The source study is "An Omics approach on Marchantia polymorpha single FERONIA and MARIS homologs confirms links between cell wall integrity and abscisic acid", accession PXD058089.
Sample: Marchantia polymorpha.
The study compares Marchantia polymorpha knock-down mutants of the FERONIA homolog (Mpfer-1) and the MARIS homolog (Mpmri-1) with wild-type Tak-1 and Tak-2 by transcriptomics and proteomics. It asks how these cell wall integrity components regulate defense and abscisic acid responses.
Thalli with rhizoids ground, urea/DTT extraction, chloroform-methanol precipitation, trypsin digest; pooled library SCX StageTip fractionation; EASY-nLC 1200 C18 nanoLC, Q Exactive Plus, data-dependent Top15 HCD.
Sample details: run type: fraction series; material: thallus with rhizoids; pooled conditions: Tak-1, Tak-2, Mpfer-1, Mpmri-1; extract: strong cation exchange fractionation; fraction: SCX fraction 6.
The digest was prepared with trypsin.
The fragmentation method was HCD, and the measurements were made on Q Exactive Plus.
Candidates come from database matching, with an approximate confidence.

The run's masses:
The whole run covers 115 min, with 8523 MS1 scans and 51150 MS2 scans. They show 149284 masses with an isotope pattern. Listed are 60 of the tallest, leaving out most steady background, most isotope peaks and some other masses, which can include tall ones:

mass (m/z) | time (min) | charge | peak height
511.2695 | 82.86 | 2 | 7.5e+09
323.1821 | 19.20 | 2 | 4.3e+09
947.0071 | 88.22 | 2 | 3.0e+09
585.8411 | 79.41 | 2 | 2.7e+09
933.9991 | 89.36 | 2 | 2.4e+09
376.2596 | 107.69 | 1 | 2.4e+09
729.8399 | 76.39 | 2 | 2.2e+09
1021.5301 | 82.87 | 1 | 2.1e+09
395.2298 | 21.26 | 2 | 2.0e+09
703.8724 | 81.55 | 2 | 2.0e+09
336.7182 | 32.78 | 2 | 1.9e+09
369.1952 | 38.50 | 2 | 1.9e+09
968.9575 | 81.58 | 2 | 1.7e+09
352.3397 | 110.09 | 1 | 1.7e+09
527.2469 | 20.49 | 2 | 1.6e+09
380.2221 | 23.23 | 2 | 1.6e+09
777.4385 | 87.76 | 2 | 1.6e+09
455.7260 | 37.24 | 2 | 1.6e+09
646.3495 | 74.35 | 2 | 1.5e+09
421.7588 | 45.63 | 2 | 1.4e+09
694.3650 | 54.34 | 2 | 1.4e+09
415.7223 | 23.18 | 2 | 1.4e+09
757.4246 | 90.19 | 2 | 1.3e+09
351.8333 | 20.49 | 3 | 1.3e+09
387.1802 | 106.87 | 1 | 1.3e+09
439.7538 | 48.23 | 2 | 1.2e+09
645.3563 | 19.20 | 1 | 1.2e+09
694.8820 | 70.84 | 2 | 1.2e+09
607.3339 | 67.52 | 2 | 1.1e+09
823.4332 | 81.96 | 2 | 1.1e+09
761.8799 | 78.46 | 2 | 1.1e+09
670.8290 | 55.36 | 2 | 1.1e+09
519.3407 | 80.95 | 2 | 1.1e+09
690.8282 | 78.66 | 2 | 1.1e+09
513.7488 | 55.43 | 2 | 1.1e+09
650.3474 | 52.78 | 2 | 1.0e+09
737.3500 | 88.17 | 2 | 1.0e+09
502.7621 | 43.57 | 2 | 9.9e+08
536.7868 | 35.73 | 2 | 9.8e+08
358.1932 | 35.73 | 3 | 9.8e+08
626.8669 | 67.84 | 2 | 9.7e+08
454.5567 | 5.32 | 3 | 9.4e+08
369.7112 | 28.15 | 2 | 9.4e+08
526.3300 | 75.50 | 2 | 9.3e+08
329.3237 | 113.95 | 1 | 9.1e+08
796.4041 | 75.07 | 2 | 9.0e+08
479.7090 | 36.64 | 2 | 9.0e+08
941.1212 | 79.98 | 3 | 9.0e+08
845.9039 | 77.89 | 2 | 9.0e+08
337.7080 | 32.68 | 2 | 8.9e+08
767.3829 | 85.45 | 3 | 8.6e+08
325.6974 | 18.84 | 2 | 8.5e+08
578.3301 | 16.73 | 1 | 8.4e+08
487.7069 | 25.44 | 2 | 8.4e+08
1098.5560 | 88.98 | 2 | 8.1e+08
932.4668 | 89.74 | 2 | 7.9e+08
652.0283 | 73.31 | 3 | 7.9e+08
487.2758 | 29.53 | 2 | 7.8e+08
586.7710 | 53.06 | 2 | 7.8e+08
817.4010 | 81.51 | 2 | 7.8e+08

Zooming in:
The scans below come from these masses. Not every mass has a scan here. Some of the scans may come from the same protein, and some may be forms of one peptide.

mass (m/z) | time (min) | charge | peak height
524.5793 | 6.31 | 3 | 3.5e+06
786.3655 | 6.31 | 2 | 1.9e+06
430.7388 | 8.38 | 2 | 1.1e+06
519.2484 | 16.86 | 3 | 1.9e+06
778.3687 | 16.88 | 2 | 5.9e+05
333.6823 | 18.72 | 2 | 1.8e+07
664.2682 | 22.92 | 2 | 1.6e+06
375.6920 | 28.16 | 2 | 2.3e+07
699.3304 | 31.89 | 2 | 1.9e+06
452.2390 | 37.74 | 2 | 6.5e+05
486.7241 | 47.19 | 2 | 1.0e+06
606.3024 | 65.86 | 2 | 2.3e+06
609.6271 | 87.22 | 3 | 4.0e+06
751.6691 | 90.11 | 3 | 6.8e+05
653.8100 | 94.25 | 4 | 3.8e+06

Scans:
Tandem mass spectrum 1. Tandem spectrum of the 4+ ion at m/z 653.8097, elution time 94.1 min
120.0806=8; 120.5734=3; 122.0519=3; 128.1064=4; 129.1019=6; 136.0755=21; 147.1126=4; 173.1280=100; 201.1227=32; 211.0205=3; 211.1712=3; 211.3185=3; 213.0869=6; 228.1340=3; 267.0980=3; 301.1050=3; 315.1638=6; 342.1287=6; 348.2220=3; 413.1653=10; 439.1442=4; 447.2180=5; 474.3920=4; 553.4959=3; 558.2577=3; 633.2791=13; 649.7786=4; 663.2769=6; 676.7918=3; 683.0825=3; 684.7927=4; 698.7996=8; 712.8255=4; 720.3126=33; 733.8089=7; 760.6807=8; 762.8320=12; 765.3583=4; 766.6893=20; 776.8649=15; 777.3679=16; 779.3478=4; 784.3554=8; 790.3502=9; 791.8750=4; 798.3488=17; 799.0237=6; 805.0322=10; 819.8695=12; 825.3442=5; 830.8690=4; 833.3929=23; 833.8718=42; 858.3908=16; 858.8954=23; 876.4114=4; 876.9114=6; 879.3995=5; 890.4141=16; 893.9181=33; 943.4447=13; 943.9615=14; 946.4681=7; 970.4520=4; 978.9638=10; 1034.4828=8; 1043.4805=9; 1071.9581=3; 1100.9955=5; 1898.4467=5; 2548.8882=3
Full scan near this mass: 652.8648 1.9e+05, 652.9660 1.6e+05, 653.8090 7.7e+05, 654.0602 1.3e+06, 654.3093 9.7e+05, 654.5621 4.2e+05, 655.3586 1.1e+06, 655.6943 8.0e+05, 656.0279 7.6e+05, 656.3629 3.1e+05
Rank 1: unknown

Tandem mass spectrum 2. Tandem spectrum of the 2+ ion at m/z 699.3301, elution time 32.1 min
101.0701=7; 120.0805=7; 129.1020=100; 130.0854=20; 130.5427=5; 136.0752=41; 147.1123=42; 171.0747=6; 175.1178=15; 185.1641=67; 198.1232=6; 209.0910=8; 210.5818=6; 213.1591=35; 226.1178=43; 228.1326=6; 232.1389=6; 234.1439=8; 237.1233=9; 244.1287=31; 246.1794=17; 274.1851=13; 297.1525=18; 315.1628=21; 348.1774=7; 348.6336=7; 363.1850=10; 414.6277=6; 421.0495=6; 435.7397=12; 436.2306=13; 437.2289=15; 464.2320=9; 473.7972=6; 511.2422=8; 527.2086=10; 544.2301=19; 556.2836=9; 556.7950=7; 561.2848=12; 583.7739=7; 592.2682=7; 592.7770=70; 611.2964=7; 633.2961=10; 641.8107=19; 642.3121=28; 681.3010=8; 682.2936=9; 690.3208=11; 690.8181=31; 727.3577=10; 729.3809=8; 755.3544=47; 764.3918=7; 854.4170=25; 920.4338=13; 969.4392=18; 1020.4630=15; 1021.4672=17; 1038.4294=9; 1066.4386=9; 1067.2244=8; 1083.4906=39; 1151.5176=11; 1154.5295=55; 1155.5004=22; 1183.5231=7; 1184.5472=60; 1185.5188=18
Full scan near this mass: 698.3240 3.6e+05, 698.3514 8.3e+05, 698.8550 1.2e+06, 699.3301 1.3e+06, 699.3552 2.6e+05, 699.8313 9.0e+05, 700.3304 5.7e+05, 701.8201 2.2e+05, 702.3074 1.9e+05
Rank 1: DKANDVGSFTSEK [99%]
Protein: a variant or close relative of Uncharacterized protein (AXG93_4698s1400, A0A176VHQ4)
Marked peaks: 147.11: y1 | 363.19: y3 | 464.23: y4 | 611.30: y5 | 755.35: y7 | 854.42: y8 | 969.44: y9 | 1083.49: y10 | 1154.53: y11 | 641.81: y12^2+ | 244.13: b2 | 315.16: b3 | 544.23: b5 | 129.10: y1-H2O | 130.09: y1-NH3 | 681.30: y6-NH3 | 633.30: y12-NH3^2+ | 226.12: b2-H2O | 297.15: b3-H2O | 527.21: b5-NH3 | 690.32: prec-H2O^2+ | 690.82: prec-NH3^2+ | 120.08: imm(F) | 642.31: y12^2+ M+1

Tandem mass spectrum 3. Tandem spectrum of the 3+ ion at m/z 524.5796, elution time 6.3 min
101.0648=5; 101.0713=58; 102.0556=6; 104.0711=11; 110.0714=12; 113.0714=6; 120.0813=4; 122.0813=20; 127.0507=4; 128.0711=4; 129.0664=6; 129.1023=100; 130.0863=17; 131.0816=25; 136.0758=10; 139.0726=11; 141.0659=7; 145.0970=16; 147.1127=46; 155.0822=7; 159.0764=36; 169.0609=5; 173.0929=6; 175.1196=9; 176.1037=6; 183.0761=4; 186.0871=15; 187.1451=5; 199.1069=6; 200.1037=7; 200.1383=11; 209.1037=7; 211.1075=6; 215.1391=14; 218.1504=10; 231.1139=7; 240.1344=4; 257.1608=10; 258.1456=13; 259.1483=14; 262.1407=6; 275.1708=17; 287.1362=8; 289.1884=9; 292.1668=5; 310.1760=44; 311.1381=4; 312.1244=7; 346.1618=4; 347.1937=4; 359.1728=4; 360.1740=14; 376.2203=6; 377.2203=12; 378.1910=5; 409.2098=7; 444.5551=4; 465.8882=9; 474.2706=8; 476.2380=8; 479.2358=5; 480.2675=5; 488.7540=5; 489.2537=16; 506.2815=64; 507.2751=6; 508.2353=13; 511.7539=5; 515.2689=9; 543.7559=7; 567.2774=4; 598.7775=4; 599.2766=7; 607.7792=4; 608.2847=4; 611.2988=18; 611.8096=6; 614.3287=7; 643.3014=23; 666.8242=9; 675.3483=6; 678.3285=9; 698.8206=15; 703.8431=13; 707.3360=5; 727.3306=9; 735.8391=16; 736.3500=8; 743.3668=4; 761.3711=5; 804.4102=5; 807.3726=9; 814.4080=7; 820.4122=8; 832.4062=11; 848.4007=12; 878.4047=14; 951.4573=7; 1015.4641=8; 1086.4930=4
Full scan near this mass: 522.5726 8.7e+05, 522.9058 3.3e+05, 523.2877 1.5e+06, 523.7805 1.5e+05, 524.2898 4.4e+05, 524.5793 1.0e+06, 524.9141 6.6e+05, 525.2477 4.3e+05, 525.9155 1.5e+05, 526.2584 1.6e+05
Rank 1: TGQAQAHAEGM[+15.9949]GQAAK [99%]
Protein: a variant or close relative of Uncharacterized protein (AXG93_4698s1400, A0A176VHQ4)
Marked peaks: 147.11: y1 | 218.15: y2 | 289.19: y3 | 145.10: y3^2+ | 474.27: y5 | 678.33: y7 | 807.37: y8 | 878.40: y9 | 1015.46: y10 | 508.24: y10^2+ | 1086.49: y11 | 543.76: y11^2+ | 607.78: y12^2+ | 643.30: y13^2+ | 707.34: y14^2+ | 735.84: y15^2+ | 159.08: b2 | 287.14: b3 | 129.10: y1-H2O | 130.09: y1-NH3 | 200.14: y2-H2O | 101.06: y2-NH3^2+ | 614.33: y7-CH4SO | 743.37: y8-CH4SO | 814.41: y9-CH4SO | 476.24: y10-CH4SO^2+ | 511.75: y11-CH4SO^2+ | 598.78: y12-H2O^2+ | 599.28: y12-NH3^2+ | 611.30: y13-CH4SO^2+ | 698.82: y14-NH3^2+ | 703.84: y15-CH4SO^2+ | 727.33: y15-NH3^2+ | 141.07: b2-H2O | 131.08: a2 | 101.07: imm(Q) | 102.06: imm(E) | 110.07: imm(H) | 608.28: y12^2+ M+1

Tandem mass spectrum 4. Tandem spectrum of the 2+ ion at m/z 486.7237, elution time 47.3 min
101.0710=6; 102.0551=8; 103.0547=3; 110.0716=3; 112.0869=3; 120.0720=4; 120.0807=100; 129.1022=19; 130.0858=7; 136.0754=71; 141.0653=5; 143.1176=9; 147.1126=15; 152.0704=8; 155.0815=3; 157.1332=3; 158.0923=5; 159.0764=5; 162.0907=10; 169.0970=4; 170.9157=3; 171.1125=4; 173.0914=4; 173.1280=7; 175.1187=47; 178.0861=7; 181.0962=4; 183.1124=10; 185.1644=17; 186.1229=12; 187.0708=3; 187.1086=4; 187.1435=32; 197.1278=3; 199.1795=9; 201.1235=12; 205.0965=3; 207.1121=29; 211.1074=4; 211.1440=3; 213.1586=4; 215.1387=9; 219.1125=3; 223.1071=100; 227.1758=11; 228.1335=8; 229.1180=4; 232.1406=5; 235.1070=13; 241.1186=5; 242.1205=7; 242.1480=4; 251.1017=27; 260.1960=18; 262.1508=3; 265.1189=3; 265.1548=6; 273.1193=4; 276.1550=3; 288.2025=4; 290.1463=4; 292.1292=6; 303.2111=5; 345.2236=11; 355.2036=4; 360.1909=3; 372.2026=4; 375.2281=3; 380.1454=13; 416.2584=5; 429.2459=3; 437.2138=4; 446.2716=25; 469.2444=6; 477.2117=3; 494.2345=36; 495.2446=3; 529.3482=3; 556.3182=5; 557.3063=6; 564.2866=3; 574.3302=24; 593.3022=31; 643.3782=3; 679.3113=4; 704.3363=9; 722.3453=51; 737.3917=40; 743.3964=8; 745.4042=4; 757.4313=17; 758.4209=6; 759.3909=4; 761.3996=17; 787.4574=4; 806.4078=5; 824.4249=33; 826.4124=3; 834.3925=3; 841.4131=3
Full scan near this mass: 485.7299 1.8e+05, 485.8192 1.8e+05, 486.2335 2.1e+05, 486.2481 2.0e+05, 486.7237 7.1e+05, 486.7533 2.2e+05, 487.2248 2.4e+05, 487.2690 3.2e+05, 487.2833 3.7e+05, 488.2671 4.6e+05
Rank 1: SYEVGFDR [99%]
Protein: Acyl-[acyl-carrier-protein] hydrolase (AXG93_203s1100, A0A176VLY6)
Marked peaks: 175.12: y1 | 290.15: y2 | 437.21: y3 | 494.23: y4 | 593.30: y5 | 722.35: y6 | 251.10: b2 | 380.15: b3 | 158.09: y1-NH3 | 273.12: y2-NH3 | 477.21: y4-NH3 | 704.34: y6-H2O | 223.11: a2 | 201.12: internal EV-CO | 205.10: internal GF | 211.11: internal EV-H2O | 229.12: internal EV | 102.06: imm(E) | 112.09: imm(R-NH3) | 120.08: imm(F) | 136.08: imm(Y)

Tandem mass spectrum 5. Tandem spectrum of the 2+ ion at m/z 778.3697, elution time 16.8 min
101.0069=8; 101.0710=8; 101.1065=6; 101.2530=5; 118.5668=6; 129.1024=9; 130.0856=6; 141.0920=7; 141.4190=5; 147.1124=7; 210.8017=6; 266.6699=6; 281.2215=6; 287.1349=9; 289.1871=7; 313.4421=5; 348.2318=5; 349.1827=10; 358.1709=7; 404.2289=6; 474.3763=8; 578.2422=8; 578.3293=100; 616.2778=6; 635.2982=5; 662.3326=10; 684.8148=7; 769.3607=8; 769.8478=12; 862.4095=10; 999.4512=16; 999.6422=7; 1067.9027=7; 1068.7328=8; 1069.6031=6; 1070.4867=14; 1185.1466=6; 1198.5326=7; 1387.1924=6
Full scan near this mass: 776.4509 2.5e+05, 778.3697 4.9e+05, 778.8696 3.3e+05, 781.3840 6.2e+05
Compared with scan 3, this peptide measures about 15.99 Da lighter. The peaks in common include scan 3's b3, y1 and y3. Moved by the same mass, divided by the ion's charge: scan 3's y7 to 662.33, y9 to 862.41, y10 to 999.45, y11 to 1070.49, y13^2+ to 635.30.
Rank 1: TGQAQAHAEGMGQAAK [99%]
Protein: a variant or close relative of Uncharacterized protein (AXG93_4698s1400, A0A176VHQ4)
Marked peaks: 147.11: y1 | 289.19: y3 | 662.33: y7 | 862.41: y9 | 999.45: y10 | 1070.49: y11 | 635.30: y13^2+ | 287.13: b3 | 358.17: b4 | 129.10: y1-H2O | 130.09: y1-NH3 | 769.36: prec-H2O^2+ | 769.85: prec-NH3^2+ | 101.07: imm(Q) | 101.11: imm(K)

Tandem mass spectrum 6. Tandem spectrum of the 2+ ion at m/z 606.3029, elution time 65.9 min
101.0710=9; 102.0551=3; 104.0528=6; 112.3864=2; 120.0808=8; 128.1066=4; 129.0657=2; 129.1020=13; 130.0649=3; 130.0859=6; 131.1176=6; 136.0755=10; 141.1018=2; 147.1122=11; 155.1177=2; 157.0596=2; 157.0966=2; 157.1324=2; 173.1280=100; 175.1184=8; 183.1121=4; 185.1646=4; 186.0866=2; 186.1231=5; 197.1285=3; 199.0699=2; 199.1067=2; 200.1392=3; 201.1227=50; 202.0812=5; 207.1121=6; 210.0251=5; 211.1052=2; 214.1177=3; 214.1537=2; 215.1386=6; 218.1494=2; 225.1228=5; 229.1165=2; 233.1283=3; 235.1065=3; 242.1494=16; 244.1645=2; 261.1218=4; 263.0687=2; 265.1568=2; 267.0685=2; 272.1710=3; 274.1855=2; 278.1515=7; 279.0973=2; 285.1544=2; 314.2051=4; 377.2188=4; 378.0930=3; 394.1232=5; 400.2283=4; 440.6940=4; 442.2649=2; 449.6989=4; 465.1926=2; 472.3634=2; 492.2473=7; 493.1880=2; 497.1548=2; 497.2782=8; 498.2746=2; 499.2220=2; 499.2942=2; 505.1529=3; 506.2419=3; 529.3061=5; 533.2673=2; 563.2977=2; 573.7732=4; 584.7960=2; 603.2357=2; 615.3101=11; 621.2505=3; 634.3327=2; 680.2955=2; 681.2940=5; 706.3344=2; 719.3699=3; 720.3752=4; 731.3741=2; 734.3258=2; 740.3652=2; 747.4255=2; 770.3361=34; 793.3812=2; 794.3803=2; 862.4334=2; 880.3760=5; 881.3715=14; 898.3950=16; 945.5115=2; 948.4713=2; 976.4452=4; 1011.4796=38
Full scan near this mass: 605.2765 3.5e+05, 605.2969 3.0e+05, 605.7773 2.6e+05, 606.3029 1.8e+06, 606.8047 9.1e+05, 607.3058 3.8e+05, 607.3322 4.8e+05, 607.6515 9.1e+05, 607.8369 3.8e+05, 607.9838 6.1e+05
Rank 1: TVLQYDDVMK [99%]
Protein: Methionine aminopeptidase 2 (AXG93_412s1330, A0A176VMW3)
Marked peaks: 147.11: y1 | 278.15: y2 | 377.22: y3 | 492.25: y4 | 770.34: y6 | 898.40: y7 | 449.70: y7^2+ | 1011.48: y8 | 506.24: y8^2+ | 201.12: b2 | 314.21: b3 | 442.26: b4 | 129.10: y1-H2O | 130.09: y1-NH3 | 880.38: y7-H2O | 881.37: y7-NH3 | 440.69: y7-H2O^2+ | 183.11: b2-H2O | 173.13: a2 | 214.15: internal LQ-CO | 242.15: internal LQ | 279.10: internal YD | 394.12: internal YDD | 493.19: internal YDDV | 101.07: imm(Q) | 104.05: imm(M) | 136.08: imm(Y)

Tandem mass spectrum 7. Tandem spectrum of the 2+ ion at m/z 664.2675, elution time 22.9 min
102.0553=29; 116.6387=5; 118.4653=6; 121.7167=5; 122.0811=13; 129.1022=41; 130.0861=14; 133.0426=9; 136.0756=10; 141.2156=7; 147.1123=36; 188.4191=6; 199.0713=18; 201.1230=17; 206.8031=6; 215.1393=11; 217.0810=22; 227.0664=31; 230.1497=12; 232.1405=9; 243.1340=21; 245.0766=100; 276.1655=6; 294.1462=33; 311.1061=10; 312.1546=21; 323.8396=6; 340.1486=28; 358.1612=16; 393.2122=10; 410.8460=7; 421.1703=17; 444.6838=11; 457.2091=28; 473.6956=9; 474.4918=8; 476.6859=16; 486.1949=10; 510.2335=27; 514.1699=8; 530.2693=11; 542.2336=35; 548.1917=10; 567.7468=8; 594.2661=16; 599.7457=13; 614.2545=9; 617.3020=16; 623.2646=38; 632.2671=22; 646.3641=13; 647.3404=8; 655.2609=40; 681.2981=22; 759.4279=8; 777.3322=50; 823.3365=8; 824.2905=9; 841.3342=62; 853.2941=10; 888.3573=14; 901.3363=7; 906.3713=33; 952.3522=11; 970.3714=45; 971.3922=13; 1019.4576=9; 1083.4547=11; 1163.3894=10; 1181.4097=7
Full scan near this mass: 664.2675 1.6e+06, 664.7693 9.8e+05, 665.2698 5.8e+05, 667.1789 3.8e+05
Rank 1: EDLEC[+57.0215]SHYM[+15.9949]K [99%]
Protein: Methionine aminopeptidase 2 (AXG93_412s1330, A0A176VMW3)
Marked peaks: 147.11: y1 | 294.15: y2 | 457.21: y3 | 594.27: y4 | 681.30: y5 | 841.33: y6 | 421.17: y6^2+ | 970.37: y7 | 1083.45: y8 | 542.23: y8^2+ | 599.75: y9^2+ | 245.08: b2 | 358.16: b3 | 1181.41: b9 | 129.10: y1-H2O | 130.09: y1-NH3 | 230.15: y2-CH4SO | 393.21: y3-CH4SO | 530.27: y4-CH4SO | 617.30: y5-CH4SO | 777.33: y6-CH4SO | 824.29: y6-NH3 | 906.37: y7-CH4SO | 952.35: y7-H2O | 476.69: y7-H2O^2+ | 1019.46: y8-CH4SO | 510.23: y8-CH4SO^2+ | 567.75: y9-CH4SO^2+ | 227.07: b2-H2O | 340.15: b3-H2O | 102.06: a1 | 217.08: a2 | 632.27: prec-CH4SO^2+ | 655.26: prec-H2O^2+ | 215.14: internal LE-CO | 243.13: internal LE | 311.11: internal YM[+15.9949] | 514.17: internal EC[+57.0215]SH | 548.19: internal C[+57.0215]SHY | 133.04: imm(C(cam)) | 136.08: imm(Y)

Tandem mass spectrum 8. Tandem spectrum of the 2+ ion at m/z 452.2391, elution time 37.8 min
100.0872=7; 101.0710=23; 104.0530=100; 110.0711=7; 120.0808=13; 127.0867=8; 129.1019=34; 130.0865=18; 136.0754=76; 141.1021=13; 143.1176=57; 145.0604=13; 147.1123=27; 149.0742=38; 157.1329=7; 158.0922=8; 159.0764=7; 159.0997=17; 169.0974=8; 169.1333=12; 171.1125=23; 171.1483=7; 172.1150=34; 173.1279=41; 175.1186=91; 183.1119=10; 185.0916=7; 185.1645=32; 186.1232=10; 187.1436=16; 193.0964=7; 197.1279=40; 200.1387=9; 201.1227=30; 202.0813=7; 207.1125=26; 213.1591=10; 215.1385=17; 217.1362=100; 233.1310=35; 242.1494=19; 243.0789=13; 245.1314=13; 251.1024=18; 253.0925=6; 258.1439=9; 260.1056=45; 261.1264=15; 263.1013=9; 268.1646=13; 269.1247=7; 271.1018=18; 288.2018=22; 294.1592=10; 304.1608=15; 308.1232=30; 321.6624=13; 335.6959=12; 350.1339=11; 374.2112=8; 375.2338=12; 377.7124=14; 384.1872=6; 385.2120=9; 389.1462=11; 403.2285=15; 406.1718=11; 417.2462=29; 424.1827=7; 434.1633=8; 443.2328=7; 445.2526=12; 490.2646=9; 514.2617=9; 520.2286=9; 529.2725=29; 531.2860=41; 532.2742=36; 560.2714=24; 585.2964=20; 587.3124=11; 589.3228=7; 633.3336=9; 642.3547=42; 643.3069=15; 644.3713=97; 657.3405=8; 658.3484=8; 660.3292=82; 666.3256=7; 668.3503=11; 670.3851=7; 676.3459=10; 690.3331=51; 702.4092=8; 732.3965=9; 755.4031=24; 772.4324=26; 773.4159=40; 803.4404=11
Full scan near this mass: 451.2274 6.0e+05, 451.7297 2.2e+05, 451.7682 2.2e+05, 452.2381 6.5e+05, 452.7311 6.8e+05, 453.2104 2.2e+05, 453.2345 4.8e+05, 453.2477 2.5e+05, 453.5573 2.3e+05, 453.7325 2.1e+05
Rank 1: MQIQVER [98%]
Protein: Acyl-[acyl-carrier-protein] hydrolase (AXG93_203s1100, A0A176VLY6)
Marked peaks: 175.12: y1 | 304.16: y2 | 403.23: y3 | 531.29: y4 | 644.37: y5 | 772.43: y6 | 260.11: b2 | 158.09: y1-NH3 | 514.26: y4-NH3 | 755.40: y6-NH3 | 377.71: y6-H2O^2+ | 243.08: b2-NH3 | 443.23: prec-H2O^2+ | 101.07: imm(Q) | 104.05: imm(M)

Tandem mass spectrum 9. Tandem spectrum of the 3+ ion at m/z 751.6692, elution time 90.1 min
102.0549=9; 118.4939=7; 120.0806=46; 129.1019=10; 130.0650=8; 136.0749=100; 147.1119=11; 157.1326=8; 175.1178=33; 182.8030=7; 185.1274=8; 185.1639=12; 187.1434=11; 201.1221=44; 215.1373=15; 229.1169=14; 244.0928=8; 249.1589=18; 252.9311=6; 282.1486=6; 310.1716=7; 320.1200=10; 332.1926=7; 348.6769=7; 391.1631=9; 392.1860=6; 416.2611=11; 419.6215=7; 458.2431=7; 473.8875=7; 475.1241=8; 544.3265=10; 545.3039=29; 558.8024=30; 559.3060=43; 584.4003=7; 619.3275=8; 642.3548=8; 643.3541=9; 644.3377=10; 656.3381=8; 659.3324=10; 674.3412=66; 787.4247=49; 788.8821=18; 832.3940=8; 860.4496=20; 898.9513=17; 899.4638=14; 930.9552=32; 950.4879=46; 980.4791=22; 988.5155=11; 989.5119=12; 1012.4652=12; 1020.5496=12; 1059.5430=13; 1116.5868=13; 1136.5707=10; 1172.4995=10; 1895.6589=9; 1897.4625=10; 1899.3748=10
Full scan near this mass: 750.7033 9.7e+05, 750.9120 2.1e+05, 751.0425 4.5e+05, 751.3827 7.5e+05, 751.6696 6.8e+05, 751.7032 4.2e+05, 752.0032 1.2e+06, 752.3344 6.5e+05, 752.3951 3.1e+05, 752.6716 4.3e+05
Rank 1: no peptide assigned

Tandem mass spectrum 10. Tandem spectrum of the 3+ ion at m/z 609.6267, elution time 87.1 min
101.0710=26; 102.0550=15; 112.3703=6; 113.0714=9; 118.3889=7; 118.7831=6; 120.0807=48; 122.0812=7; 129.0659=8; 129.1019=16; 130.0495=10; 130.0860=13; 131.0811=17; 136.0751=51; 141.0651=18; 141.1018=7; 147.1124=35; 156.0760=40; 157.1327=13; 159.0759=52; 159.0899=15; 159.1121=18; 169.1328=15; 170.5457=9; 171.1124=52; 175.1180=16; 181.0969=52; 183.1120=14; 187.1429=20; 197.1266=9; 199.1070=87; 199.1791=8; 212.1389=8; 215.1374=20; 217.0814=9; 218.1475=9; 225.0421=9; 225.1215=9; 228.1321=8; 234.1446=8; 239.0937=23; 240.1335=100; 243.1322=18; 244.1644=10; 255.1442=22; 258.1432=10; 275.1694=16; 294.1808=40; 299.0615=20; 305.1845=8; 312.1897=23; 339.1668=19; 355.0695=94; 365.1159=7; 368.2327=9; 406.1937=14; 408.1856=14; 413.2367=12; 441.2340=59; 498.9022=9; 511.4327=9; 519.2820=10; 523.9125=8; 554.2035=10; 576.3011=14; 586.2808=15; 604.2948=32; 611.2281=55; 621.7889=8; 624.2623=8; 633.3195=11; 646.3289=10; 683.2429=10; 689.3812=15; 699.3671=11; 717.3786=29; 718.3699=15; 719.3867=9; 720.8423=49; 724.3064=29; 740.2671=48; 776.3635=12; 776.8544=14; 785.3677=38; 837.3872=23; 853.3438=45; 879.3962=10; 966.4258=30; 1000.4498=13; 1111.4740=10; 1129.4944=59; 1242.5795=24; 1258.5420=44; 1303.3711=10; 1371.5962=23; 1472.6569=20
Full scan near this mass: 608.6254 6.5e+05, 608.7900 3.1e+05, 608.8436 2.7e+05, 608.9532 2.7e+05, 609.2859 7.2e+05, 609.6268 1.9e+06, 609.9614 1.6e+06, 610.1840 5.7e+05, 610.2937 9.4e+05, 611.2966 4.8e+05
Rank 1: unassigned

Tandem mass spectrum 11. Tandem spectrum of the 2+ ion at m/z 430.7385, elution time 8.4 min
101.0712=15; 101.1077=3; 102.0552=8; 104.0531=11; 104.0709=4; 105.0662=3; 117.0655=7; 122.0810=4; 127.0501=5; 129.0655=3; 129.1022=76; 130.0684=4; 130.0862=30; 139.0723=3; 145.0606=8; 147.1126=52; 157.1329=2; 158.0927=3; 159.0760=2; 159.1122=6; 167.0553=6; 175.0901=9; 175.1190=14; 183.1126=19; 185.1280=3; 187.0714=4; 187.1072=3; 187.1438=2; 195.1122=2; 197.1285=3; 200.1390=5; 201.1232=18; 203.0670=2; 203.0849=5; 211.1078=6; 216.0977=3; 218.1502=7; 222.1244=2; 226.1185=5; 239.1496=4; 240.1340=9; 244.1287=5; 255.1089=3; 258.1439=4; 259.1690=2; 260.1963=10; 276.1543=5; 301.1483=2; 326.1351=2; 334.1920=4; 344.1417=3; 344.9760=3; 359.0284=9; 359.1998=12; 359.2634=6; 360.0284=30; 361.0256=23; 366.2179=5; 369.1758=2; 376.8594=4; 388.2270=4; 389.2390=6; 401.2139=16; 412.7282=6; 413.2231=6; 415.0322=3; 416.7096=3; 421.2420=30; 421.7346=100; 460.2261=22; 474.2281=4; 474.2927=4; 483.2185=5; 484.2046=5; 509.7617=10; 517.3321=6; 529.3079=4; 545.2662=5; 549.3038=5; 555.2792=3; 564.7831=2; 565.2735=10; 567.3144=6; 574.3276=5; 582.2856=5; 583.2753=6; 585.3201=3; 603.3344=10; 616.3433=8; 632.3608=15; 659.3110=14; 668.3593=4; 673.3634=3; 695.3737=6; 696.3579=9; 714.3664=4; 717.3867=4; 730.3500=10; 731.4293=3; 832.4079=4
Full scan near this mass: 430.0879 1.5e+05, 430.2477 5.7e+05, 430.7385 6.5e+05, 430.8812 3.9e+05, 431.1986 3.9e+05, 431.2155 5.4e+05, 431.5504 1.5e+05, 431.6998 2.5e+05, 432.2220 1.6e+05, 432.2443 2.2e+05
Rank 1: EVDKLEK [99%]
Protein: BAG domain-containing protein (AXG93_2153s1040, A0A176WH34)
Marked peaks: 147.11: y1 | 276.15: y2 | 389.24: y3 | 517.33: y4 | 259.17: y4^2+ | 632.36: y5 | 731.43: y6 | 366.22: y6^2+ | 344.14: b3 | 585.32: b5 | 714.37: b6 | 129.10: y1-H2O | 130.09: y1-NH3 | 258.14: y2-H2O | 211.11: b2-H2O | 326.14: b3-H2O | 567.31: b5-H2O | 696.36: b6-H2O | 102.06: a1 | 201.12: a2 | 421.73: prec-H2O^2+ | 101.11: imm(K)
Likely co-fragmented peptide: GSQVSDTSKPER (3+, m/z 430.88): 145.06: b2 | 175.12: y1 | 401.21: y3 | 529.31: y4 | 616.34: y5 | 717.39: y6

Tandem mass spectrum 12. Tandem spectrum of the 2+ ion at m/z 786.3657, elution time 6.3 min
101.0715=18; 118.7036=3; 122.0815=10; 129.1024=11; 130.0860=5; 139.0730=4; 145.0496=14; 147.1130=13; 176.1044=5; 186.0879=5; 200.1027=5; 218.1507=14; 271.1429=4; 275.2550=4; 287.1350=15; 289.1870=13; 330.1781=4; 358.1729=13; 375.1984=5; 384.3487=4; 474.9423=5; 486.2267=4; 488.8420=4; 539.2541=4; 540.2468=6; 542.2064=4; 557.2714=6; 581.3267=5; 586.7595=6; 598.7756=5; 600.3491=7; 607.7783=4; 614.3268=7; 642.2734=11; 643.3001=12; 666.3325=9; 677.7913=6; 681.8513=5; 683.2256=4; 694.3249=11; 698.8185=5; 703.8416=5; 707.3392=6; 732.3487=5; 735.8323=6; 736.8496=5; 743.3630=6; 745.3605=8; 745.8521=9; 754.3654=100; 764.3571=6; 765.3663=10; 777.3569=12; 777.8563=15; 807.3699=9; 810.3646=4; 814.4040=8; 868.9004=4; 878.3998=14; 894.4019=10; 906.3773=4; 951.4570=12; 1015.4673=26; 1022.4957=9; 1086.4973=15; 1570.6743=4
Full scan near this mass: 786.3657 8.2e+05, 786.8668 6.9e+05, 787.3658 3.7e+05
Same neutral mass as scan 3, at another charge and at about the same time. Shared peaks include scan 3's y8, y9, y10, y11, y12^2+, y13^2+, y14^2+ and y15^2+.
Rank 1: TGQAQAHAEGM[+15.9949]GQAAK [99%]
Protein: a variant or close relative of Uncharacterized protein (AXG93_4698s1400, A0A176VHQ4)
Marked peaks: 147.11: y1 | 218.15: y2 | 289.19: y3 | 807.37: y8 | 878.40: y9 | 1015.47: y10 | 1086.50: y11 | 607.78: y12^2+ | 643.30: y13^2+ | 707.34: y14^2+ | 735.83: y15^2+ | 287.14: b3 | 358.17: b4 | 486.23: b5 | 557.27: b6 | 694.32: b7 | 765.37: b8 | 894.40: b9 | 642.27: b13^2+ | 677.79: b14^2+ | 129.10: y1-H2O | 130.09: y1-NH3 | 614.33: y7-CH4SO | 743.36: y8-CH4SO | 814.40: y9-CH4SO | 951.46: y10-CH4SO | 1022.50: y11-CH4SO | 598.78: y12-H2O^2+ | 698.82: y14-NH3^2+ | 703.84: y15-CH4SO^2+ | 539.25: b6-H2O | 540.25: b6-NH3 | 330.18: a4 | 666.33: a7 | 754.37: prec-CH4SO^2+ | 777.36: prec-H2O^2+ | 777.86: prec-NH3^2+ | 186.09: internal GQ | 200.10: internal QA | 101.07: imm(Q)

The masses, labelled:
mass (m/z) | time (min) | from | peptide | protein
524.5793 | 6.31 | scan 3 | TGQAQAHAEGM[+15.9949]GQAAK | a variant or close relative of Uncharacterized protein (A0A176VHQ4)
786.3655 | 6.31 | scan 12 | TGQAQAHAEGM[+15.9949]GQAAK | a variant or close relative of Uncharacterized protein (A0A176VHQ4)
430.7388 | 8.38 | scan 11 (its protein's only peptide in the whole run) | EVDKLEK | BAG domain-containing protein (A0A176WH34) (rests on one peptide)
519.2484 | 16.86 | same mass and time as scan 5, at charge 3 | TGQAQAHAEGMGQAAK | a variant or close relative of Uncharacterized protein (A0A176VHQ4)
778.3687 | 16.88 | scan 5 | TGQAQAHAEGMGQAAK | a variant or close relative of Uncharacterized protein (A0A176VHQ4)
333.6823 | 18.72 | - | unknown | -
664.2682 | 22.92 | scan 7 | EDLEC[+57.0215]SHYM[+15.9949]K | Methionine aminopeptidase 2 (A0A176VMW3)
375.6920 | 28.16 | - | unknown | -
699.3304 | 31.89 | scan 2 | DKANDVGSFTSEK | a variant or close relative of Uncharacterized protein (A0A176VHQ4)
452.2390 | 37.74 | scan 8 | MQIQVER | Acyl-[acyl-carrier-protein] hydrolase (A0A176VLY6)
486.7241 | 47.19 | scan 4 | SYEVGFDR | Acyl-[acyl-carrier-protein] hydrolase (A0A176VLY6)
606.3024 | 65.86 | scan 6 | TVLQYDDVMK | Methionine aminopeptidase 2 (A0A176VMW3)
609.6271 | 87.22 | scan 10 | unknown | -
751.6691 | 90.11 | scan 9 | unknown | -
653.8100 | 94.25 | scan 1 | unknown | -

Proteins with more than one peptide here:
- Scans 2, 3, 5 and 12: 2 peptides of Uncharacterized protein (AXG93_4698s1400, A0A176VHQ4) or of its close relatives.
- Scans 4 and 8: 2 peptides of Acyl-[acyl-carrier-protein] hydrolase (AXG93_203s1100, A0A176VLY6). These scans cover residues 178-185 and 232-238 of its 481 residues.
- Scans 6 and 7: 2 peptides of Methionine aminopeptidase 2 (AXG93_412s1330, A0A176VMW3). These scans cover residues 220-229 and 356-365 of its 458 residues.